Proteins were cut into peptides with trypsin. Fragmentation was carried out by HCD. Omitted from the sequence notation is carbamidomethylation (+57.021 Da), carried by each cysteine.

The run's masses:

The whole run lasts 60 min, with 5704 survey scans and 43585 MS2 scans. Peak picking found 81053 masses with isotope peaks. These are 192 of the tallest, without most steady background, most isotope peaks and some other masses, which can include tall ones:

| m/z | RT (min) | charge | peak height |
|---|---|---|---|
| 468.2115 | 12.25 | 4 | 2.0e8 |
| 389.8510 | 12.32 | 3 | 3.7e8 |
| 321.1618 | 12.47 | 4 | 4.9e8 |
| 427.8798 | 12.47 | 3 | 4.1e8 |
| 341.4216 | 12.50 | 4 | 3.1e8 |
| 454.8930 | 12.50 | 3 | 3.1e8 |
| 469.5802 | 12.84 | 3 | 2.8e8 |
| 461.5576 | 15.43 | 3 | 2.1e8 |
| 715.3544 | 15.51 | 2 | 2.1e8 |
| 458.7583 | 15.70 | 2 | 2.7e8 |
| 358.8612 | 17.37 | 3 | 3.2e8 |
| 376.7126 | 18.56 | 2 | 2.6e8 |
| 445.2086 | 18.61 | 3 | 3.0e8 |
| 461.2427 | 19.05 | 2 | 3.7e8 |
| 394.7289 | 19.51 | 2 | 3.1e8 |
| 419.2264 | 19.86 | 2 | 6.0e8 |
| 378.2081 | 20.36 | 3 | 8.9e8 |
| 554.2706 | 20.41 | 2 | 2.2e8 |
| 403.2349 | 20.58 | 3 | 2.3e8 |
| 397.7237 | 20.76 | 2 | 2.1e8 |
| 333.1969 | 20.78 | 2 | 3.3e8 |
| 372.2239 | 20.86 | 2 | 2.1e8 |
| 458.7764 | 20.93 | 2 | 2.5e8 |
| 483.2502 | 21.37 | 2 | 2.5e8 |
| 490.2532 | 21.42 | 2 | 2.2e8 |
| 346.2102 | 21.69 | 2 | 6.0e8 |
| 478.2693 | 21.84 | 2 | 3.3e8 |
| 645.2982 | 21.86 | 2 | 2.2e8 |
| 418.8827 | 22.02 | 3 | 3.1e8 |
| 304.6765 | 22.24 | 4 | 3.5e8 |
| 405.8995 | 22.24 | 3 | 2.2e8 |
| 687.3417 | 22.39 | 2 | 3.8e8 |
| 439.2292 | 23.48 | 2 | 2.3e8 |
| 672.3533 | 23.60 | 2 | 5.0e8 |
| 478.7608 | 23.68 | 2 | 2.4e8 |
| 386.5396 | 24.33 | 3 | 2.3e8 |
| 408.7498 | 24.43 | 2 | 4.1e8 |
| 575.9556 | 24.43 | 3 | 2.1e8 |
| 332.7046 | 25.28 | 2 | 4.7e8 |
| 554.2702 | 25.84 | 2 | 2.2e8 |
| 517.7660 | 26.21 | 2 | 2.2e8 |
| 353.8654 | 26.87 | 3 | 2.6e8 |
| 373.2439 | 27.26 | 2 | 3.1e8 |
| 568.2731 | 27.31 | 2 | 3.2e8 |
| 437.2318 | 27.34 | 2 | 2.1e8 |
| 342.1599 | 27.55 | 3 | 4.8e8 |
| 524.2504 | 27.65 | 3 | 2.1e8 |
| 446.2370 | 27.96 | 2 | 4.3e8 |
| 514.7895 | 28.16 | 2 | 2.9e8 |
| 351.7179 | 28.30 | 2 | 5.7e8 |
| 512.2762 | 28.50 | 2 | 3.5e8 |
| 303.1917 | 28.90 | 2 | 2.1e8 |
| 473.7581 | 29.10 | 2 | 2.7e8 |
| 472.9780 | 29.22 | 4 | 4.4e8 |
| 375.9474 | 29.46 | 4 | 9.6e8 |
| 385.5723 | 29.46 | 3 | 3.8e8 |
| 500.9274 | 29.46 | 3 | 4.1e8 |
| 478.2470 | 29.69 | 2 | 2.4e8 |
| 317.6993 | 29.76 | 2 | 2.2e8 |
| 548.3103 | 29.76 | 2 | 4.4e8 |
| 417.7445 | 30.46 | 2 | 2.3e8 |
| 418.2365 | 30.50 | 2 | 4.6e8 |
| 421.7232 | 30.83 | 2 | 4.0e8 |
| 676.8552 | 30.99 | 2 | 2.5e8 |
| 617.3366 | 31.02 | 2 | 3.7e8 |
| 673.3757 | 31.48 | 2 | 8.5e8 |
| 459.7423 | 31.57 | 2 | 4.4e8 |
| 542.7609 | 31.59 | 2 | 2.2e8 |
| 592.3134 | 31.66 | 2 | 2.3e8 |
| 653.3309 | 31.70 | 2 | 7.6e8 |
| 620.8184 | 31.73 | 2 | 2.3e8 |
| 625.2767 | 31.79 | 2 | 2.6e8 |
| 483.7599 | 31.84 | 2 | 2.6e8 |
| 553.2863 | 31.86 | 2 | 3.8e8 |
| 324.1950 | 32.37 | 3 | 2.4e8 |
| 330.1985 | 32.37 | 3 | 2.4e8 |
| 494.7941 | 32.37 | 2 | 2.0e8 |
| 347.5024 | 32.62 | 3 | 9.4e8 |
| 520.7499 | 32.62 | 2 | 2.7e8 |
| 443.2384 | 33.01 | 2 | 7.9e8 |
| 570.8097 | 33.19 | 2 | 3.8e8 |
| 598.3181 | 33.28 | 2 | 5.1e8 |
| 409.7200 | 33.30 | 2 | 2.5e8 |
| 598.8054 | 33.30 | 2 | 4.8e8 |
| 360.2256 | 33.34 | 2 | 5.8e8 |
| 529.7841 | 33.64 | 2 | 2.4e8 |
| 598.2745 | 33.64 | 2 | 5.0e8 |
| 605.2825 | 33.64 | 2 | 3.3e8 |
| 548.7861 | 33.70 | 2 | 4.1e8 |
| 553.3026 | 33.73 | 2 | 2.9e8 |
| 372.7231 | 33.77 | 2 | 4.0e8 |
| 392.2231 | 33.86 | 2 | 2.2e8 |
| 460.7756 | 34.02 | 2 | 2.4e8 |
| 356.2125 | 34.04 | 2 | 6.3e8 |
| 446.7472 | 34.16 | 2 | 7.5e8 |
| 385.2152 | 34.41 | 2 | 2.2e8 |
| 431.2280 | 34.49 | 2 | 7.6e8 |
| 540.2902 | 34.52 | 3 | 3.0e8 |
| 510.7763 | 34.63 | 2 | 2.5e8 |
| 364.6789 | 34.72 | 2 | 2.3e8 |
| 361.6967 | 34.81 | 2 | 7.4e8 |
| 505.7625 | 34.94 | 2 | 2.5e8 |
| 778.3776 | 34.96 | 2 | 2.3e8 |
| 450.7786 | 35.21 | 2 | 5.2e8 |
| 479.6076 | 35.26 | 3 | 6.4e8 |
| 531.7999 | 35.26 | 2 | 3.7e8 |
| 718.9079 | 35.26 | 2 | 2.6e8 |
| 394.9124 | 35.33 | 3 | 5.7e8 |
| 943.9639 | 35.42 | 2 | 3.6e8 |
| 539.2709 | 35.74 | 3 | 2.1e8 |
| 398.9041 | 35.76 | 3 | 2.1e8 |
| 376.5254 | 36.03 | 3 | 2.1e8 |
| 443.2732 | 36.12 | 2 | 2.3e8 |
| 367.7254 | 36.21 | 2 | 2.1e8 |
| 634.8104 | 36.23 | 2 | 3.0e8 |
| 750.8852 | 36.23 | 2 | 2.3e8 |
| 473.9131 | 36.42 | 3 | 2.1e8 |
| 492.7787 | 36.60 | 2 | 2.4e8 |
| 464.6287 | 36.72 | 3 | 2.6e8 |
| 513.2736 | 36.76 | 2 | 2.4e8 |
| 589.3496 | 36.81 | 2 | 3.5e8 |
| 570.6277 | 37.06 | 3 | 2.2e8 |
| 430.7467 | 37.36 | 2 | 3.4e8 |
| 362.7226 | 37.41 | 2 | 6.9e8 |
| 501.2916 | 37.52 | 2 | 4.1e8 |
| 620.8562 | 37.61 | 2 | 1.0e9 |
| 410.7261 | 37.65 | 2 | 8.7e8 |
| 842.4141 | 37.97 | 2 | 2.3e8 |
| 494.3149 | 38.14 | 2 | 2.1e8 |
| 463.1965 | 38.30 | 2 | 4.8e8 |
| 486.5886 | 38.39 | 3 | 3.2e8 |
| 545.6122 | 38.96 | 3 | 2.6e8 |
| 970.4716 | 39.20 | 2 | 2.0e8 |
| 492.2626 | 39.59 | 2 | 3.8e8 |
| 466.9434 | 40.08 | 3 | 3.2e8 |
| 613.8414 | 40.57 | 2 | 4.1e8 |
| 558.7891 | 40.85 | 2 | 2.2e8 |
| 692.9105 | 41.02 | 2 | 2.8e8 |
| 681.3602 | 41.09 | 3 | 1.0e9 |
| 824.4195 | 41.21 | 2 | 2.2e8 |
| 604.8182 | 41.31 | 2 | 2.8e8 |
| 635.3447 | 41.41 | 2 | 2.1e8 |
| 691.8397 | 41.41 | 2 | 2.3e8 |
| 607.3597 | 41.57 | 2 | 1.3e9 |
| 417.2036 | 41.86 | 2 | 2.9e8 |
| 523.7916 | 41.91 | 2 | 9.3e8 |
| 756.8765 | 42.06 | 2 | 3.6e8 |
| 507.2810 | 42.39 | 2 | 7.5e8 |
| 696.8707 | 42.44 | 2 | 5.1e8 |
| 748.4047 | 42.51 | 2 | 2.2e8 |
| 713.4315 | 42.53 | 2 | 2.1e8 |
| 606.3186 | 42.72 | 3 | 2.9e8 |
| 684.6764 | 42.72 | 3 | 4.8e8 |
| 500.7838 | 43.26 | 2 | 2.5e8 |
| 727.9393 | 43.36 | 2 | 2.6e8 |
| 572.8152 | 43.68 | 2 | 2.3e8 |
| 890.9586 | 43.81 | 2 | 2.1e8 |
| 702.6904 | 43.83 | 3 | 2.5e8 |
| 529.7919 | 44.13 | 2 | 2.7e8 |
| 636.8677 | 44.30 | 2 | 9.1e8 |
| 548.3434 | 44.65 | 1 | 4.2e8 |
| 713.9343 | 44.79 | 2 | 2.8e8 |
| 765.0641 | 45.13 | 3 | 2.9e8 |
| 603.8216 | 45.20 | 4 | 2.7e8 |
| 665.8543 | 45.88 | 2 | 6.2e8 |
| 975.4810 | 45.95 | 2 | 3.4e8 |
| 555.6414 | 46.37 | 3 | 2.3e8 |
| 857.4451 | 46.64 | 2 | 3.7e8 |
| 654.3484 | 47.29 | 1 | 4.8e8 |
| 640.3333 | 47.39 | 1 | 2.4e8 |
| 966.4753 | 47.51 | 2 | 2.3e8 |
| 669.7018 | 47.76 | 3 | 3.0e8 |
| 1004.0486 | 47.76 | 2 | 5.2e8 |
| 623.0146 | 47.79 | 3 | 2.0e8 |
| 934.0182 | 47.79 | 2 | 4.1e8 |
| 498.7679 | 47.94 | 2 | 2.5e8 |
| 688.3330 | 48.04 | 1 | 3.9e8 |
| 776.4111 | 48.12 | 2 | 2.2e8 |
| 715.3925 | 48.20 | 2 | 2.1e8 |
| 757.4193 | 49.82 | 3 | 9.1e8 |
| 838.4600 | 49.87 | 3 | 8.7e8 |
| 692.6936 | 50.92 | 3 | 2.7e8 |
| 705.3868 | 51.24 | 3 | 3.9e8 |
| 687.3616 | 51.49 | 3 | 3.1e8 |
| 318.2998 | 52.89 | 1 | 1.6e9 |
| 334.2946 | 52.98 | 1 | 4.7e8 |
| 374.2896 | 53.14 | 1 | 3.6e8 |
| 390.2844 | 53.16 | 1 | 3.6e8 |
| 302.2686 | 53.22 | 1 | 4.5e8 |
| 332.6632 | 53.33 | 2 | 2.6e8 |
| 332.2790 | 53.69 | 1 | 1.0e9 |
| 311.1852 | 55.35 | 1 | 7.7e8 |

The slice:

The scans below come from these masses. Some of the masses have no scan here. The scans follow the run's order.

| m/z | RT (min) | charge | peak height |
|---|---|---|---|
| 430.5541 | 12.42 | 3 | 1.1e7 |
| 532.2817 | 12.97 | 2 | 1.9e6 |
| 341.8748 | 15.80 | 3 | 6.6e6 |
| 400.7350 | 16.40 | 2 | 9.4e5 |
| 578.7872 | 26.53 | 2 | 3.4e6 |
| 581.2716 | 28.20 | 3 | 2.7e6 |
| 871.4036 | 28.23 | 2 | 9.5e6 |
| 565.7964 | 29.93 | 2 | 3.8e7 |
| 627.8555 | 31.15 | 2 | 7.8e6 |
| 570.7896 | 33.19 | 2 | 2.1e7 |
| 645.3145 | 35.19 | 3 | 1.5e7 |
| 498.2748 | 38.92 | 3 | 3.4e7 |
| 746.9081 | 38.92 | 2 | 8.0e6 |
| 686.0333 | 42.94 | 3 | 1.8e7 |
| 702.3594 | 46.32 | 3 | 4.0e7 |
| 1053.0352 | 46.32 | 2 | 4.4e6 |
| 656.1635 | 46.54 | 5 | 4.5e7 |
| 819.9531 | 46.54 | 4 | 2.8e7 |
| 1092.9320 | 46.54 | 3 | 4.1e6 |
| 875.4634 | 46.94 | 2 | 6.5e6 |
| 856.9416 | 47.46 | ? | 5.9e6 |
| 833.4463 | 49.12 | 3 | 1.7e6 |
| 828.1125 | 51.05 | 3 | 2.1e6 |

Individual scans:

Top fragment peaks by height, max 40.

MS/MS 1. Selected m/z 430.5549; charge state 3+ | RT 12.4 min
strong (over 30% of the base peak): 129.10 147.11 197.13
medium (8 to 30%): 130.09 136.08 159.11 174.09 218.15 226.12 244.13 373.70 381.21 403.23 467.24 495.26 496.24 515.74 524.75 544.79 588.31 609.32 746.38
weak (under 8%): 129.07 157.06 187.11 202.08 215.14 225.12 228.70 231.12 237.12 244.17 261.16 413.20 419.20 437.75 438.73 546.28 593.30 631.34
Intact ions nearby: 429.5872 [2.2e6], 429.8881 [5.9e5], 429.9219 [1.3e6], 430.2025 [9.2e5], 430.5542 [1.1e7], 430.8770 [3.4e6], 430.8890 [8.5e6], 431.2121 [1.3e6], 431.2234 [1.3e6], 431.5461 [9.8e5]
Peptide call: NSVDKHIDYAK (confidence 0.99)
Peak identities:
mz,ion
129.10,y1-H2O
130.09,y1-NH3
136.08,Y immonium
147.11,y1
159.11,int(SV-CO)
174.09,a2
187.11,int(SV)
202.08,b2
218.15,y2
244.13,int(DK)
373.70,y6^2
381.21,y3
437.75,y7^2
495.26,y8^2
496.24,y4
544.79,y9^2
588.31,y10^2
609.32,y5
746.38,y6

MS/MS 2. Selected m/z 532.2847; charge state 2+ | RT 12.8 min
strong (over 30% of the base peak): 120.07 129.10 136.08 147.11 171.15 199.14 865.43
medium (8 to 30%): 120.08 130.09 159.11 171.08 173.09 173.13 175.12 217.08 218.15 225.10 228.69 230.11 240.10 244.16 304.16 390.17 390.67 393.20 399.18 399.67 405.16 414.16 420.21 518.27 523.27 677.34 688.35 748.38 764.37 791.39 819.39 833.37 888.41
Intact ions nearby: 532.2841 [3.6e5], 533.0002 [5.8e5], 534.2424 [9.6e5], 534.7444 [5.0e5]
Peptide call: VVTSGTVDASK (confidence 0.90)
Peak identities:
mz,ion
129.10,y1-H2O
130.09,y1-NH3
147.11,y1
171.15,a2
199.14,b2
420.21,y4
677.34,y7
764.37,y8
865.43,y9

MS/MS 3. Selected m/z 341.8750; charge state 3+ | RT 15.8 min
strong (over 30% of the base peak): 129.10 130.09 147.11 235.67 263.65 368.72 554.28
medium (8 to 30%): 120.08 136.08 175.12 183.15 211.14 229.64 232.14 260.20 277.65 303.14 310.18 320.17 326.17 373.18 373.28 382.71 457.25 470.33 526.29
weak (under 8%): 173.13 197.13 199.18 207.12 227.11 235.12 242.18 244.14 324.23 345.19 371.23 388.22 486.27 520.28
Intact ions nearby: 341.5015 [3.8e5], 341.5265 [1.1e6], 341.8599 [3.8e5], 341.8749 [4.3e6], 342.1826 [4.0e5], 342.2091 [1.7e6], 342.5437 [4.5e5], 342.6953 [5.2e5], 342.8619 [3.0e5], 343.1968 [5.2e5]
Peptide call: LPDIDPLLK (confidence 0.98)
Peak identities:
mz,ion
129.10,y1-H2O
130.09,y1-NH3
147.11,y1
183.15,a2
211.14,b2
235.67,y4^2
242.18,y2-H2O
260.20,y2
324.23,int(PLL)
326.17,b3
373.28,y3
470.33,y4
526.29,a5
554.28,b5

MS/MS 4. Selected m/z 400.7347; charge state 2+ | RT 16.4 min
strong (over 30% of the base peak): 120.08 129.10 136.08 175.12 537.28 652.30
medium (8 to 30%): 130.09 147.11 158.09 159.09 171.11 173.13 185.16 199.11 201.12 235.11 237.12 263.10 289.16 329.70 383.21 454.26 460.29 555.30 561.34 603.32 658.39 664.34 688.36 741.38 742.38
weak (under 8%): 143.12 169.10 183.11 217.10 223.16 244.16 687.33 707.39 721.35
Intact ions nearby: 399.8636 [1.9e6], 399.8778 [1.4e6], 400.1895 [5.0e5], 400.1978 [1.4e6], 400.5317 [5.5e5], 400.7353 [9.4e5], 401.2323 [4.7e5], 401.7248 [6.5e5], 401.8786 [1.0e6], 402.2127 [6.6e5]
Peptide call: AAPTLTAR (confidence 0.99)
Peak identities:
mz,ion
158.09,y1-NH3
175.12,y1
329.70,y6^2
460.29,y4
561.34,y5
658.39,y6

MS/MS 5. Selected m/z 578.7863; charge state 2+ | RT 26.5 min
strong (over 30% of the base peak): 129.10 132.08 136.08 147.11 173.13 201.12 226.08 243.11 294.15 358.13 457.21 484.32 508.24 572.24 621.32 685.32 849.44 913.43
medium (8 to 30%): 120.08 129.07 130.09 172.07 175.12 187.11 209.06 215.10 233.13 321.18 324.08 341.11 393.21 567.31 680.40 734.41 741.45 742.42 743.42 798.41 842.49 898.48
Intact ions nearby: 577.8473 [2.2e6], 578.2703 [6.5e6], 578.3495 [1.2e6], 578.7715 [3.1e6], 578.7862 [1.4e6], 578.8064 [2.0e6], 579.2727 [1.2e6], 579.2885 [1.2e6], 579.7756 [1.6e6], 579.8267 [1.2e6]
Peptide call: NGSAM(+15.99)LFVSSK (confidence 0.90)
Peak identities:
mz,ion
120.08,F immonium
129.10,y1-H2O
130.09,y1-NH3
147.11,y1
172.07,b2
321.18,y3
567.31,y5
680.40,y6
898.48,y8

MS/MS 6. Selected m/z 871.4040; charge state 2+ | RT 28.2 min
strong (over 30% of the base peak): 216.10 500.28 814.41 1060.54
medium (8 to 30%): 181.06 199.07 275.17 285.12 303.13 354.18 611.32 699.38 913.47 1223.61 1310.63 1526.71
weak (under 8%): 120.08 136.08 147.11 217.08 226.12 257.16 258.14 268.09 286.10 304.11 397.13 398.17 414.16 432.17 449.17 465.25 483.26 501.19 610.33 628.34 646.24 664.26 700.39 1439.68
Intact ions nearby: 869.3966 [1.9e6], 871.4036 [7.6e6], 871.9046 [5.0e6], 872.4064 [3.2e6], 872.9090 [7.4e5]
Peptide call: SQSESYFVDAQPQQK (confidence 0.99)
Peak identities:
mz,ion
120.08,F immonium
136.08,Y immonium
147.11,y1
199.07,b2-NH3
216.10,b2
217.08,int(SE)
226.12,int(QP)
257.16,y2-H2O
258.14,y2-NH3
275.17,y2
285.12,b3-H2O
286.10,b3-NH3
303.13,b3
304.11,int(SES)
354.18,int(QPQ)
398.17,int(SYF)
414.16,b4-H2O
432.17,b4
483.26,y4-NH3
500.28,y4
501.19,b5-H2O
611.32,y5-NH3
628.34,y5
664.26,b6-H2O
699.38,y6
814.41,y7
913.47,y8
1060.54,y9
1223.61,y10
1310.63,y11
1439.68,y12
1526.71,y13

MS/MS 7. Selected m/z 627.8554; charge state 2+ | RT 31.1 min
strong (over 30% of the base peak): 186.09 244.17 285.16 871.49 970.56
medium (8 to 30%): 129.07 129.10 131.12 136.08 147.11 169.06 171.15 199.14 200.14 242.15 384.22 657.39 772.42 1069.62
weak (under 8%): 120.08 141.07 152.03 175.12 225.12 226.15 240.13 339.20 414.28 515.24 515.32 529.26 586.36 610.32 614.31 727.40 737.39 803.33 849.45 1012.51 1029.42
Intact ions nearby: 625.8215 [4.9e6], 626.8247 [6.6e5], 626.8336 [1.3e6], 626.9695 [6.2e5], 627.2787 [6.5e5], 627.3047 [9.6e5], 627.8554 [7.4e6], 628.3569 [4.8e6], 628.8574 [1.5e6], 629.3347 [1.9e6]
Peptide call: GQVVVDAATGLPK (confidence 0.99)
Peak identities:
mz,ion
129.10,y1-H2O
147.11,y1
169.06,b2-NH3
171.15,int(VV-CO)
186.09,b2
199.14,int(VV)
226.15,y2-H2O
244.17,y2
285.16,b3
384.22,b4
515.32,y5
586.36,y6
657.39,y7
772.42,y8
871.49,y9
970.56,y10
1069.62,y11

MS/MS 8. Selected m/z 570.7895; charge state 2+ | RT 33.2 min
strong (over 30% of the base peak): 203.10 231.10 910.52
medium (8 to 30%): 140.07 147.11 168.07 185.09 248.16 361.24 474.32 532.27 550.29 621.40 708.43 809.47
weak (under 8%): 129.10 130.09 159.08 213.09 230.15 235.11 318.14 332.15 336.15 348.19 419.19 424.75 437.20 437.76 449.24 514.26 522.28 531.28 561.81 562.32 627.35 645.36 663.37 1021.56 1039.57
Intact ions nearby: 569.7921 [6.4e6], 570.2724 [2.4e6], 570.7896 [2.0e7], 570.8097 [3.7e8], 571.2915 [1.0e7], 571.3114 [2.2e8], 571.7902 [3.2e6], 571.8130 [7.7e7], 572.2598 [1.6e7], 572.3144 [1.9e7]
Peptide call: NGSAMLFVSSK (confidence 0.60)
Peak identities:
mz,ion
129.10,y1-H2O
130.09,y1-NH3
147.11,y1
550.29,y5-NH3
663.37,y6-NH3

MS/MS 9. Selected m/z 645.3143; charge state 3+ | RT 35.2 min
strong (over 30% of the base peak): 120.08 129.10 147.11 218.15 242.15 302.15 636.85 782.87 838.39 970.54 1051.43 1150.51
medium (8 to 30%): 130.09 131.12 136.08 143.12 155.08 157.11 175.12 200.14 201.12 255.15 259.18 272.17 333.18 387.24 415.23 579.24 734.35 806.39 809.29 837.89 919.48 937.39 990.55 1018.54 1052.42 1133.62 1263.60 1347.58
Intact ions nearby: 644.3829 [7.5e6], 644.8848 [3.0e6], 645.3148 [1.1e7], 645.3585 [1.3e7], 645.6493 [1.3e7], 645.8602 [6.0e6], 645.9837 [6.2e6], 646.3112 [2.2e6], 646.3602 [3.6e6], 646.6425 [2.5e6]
Peptide call: AGLQPGFLVNKDDMDDAK (confidence 0.99)
Peak identities:
mz,ion
120.08,F immonium
129.10,y1-H2O
130.09,y1-NH3
147.11,y1
155.08,int(PG)
200.14,y2-H2O
201.12,y2-NH3
218.15,y2
242.15,b3
302.15,int(PGF)
333.18,y3
415.23,int(PGFL)
579.24,y5
734.35,y13^2
782.87,y14^2
809.29,y7
837.89,y15-H2O^2
838.39,y15-NH3^2
937.39,y8
1051.43,y9
1150.51,y10
1263.60,y11

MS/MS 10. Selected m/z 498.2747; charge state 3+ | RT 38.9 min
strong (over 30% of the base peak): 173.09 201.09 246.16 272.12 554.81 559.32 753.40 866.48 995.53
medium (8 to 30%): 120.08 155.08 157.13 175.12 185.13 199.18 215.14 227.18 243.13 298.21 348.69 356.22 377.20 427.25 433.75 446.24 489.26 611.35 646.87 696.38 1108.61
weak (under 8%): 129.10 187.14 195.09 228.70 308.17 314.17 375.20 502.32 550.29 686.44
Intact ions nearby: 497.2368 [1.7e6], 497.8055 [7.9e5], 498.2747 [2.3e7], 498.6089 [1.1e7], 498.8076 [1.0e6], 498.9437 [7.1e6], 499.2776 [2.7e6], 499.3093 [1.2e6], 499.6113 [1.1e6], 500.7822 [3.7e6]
Peptide call: AEALIELGHLAEAR (confidence 0.99)
Peak identities:
mz,ion
157.13,int(AL-CO)
173.09,a2
175.12,y1
185.13,int(AL)
195.09,int(GH)
199.18,int(LI-CO)
201.09,b2
215.14,int(IE-CO)
227.18,int(LI)
243.13,int(IE)
246.16,y2
272.12,b3
298.21,int(ALI)
308.17,int(LGH)
314.17,int(EAL)
348.69,y6^2
356.22,int(LIE)
375.20,y3
377.20,y7^2
427.25,int(EALI)
433.75,y8^2
446.24,y4
489.26,y9-H2O^2
554.81,y10^2
559.32,y5
611.35,y11^2
646.87,y12^2
696.38,y6
753.40,y7
866.48,y8
995.53,y9
1108.61,y10

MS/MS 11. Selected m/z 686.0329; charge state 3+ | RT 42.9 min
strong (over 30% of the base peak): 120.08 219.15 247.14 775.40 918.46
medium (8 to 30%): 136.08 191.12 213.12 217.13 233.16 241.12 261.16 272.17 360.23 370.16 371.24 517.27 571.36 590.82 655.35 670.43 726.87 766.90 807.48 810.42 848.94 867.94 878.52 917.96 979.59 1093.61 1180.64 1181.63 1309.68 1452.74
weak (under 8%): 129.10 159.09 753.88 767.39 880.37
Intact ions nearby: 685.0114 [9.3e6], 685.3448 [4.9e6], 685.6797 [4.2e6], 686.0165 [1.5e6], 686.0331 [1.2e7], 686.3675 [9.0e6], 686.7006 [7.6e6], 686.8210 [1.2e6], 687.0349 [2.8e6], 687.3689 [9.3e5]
Peptide call: VFIFPE(+14.02)ESNTAHVSLVPR (confidence 0.85)
Peak identities:
mz,ion
120.08,F immonium
213.12,int(PE(+14.02)-CO)
219.15,a2
233.16,int(FI-CO)
241.12,int(PE(+14.02))
247.14,b2
261.16,int(FI)
272.17,y2
360.23,b3
370.16,int(PE(+14.02)E)
371.24,y3
571.36,y5
590.82,y11^2
655.35,y12^2
670.43,y6
726.87,y13^2
766.90,y14-NH3^2
775.40,y14^2
807.48,y7
848.94,y15^2
878.52,y8
1093.61,y10
1180.64,y11
1309.68,y12
1452.74,y13

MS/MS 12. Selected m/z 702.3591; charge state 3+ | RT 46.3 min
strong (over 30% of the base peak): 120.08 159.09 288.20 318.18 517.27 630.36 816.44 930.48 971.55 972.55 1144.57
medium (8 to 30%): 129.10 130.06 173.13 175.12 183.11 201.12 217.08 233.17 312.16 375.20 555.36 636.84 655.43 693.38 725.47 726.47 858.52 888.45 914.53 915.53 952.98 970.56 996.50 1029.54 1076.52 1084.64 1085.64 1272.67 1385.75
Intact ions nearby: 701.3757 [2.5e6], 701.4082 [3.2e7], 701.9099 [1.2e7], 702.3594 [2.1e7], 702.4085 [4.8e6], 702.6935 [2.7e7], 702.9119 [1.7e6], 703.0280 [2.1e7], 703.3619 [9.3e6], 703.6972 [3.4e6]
Peptide call: LSEENFLKDVNWLNDLR (confidence 0.99)
Peak identities:
mz,ion
120.08,F immonium
159.09,W immonium
173.13,a2
175.12,y1
183.11,b2-H2O
201.12,b2
217.08,int(SE)
288.20,y2
312.16,b3-H2O
375.20,int(NFL)
517.27,y4
630.36,y5
636.84,y10^2
693.38,y11^2
816.44,y6
888.45,y14^2
930.48,y7
952.98,y15^2
996.50,y16^2
1029.54,y8
1076.52,b9
1144.57,y9
1272.67,y10
1385.75,y11

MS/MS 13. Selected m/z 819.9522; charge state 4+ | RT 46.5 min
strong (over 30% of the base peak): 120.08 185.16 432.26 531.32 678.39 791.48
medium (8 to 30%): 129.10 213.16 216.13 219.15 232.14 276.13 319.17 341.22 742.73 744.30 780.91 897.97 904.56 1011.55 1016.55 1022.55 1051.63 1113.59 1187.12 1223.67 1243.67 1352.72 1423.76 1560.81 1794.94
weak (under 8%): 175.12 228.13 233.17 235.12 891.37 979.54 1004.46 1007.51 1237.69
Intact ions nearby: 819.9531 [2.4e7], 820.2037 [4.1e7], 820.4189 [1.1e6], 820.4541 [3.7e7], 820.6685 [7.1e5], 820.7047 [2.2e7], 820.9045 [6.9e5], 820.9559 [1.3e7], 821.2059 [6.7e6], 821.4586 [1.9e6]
Peptide call: IVQFQSKPNTILLPHHADADFLLFVLSGR (confidence 0.99)
Peak identities:
mz,ion
120.08,F immonium
175.12,y1
185.16,a2
213.16,b2
216.13,int(SK)
228.13,int(VQ)
232.14,y2
235.12,int(PH)
276.13,int(QF)
319.17,y3
341.22,b3
432.26,y4
531.32,y5
678.39,y6
742.73,b20^3
780.91,y14^2
791.48,y7
897.97,y16^2
904.56,y8
979.54,y26^3
1011.55,b18-H2O^2
1051.63,y9
1113.59,b20^2
1187.12,b21^2
1223.67,y22^2
1237.69,y11
1243.67,b22^2
1352.72,y12
1423.76,y13
1560.81,y14
1794.94,y16

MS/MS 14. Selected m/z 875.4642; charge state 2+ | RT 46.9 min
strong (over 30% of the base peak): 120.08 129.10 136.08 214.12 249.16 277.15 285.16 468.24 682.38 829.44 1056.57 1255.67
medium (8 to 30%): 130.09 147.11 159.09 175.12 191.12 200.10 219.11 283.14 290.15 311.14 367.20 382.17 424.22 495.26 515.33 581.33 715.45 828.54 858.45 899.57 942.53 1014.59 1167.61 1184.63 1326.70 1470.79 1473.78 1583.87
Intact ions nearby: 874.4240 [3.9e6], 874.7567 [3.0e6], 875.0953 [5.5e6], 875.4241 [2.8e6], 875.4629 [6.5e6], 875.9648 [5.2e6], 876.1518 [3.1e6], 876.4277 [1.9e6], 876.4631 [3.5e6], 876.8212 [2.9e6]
Peptide call: LYFAAQNLFTITGYK (confidence 0.99)
Peak identities:
mz,ion
120.08,F immonium
129.10,y1-H2O
130.09,y1-NH3
136.08,Y immonium
147.11,y1
191.12,int(FA-CO)
200.10,int(AQ)
219.11,int(FA)
249.16,a2
277.15,b2
283.14,int(YF-CO)
290.15,int(FAA)
311.14,int(YF)
367.20,y3
424.22,b3
468.24,y4
495.26,b4
581.33,y5
682.38,y6
829.44,y7
942.53,y8
1056.57,y9
1167.61,y10-NH3
1184.63,y10
1255.67,y11
1326.70,y12
1473.78,y13

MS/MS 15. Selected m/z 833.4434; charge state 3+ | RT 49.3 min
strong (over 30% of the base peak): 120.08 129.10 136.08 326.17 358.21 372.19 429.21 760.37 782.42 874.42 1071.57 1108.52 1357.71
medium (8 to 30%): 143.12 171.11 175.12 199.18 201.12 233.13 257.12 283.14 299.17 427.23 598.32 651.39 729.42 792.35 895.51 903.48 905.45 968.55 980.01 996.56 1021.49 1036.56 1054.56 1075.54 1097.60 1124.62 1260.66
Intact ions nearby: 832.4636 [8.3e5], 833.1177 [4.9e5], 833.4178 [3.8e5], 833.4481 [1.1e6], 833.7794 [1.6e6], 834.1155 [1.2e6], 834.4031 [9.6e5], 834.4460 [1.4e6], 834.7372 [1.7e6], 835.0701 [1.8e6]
Peptide call: VAQQILDDLDKALGLLM(+15.99)ESAPGGK (confidence 0.90)
Peak identities:
mz,ion
129.10,y1-H2O
143.12,a2
171.11,b2
299.17,b3
358.21,y4
427.23,b4
792.35,y8
905.45,y9
980.01,y19^2
1036.56,y20^2
1075.54,y11

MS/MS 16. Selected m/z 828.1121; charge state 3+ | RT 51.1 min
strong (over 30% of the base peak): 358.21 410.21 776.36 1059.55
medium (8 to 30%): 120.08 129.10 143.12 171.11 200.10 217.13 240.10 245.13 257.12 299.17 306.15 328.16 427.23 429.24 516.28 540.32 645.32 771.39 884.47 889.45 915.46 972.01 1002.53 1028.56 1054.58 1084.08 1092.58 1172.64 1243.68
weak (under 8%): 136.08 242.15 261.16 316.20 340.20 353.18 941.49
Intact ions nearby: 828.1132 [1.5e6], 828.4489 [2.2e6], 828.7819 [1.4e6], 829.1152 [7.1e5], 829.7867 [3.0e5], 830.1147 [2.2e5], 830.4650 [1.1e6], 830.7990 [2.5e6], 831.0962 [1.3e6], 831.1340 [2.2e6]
Relative to scan 15, the neutral mass is about 15.99 Da lighter. Recurring here: that scan's b2, b3, b4 and y4. Shifted by that mass, divided by the ion's charge: that scan's y8 to 776.36, y9 to 889.45, y11 to 1059.55, y19^2 to 972.01, y20^2 to 1028.56.
Peptide call: VAQQILDDLDKALGLLMESAPGGK (confidence 0.99)
Peak identities:
mz,ion
129.10,y1-H2O
143.12,a2
171.11,b2
200.10,int(AQ)
242.15,int(QI)
257.12,int(QQ)
261.16,y3
299.17,b3
328.16,int(AQQ)
340.20,y4-H2O
358.21,y4
410.21,b4-NH3
427.23,b4
429.24,y5
516.28,y6
540.32,b5
645.32,y7
776.36,y8
889.45,y9
915.46,y18^2
972.01,y19^2
1002.53,y10
1028.56,y20^2
1059.55,y11
1092.58,y21^2
1172.64,y12
1243.68,y13

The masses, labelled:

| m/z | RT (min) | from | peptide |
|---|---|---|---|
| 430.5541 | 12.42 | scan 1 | NSVDKHIDYAK |
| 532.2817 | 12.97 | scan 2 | VVTSGTVDASK |
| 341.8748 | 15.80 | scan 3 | LPDIDPLLK |
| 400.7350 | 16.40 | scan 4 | AAPTLTAR |
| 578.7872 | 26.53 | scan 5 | NGSAM(+15.99)LFVSSK |
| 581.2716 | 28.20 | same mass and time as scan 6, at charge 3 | SQSESYFVDAQPQQK |
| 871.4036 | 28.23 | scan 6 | SQSESYFVDAQPQQK |
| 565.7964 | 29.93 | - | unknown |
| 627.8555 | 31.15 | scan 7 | GQVVVDAATGLPK |
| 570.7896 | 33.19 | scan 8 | NGSAMLFVSSK (uncertain) |
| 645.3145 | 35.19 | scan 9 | AGLQPGFLVNKDDMDDAK |
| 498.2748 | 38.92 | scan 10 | AEALIELGHLAEAR |
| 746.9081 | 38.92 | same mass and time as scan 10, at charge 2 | AEALIELGHLAEAR |
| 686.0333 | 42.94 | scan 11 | VFIFPE(+14.02)ESNTAHVSLVPR |
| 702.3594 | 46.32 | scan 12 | LSEENFLKDVNWLNDLR |
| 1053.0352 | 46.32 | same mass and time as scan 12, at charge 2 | LSEENFLKDVNWLNDLR |
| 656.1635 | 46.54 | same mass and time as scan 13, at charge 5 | IVQFQSKPNTILLPHHADADFLLFVLSGR |
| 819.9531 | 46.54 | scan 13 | IVQFQSKPNTILLPHHADADFLLFVLSGR |
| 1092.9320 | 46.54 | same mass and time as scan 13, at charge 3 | IVQFQSKPNTILLPHHADADFLLFVLSGR |
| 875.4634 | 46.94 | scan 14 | LYFAAQNLFTITGYK |
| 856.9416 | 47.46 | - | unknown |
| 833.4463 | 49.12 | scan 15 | VAQQILDDLDKALGLLM(+15.99)ESAPGGK |
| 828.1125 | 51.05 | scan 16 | VAQQILDDLDKALGLLMESAPGGK |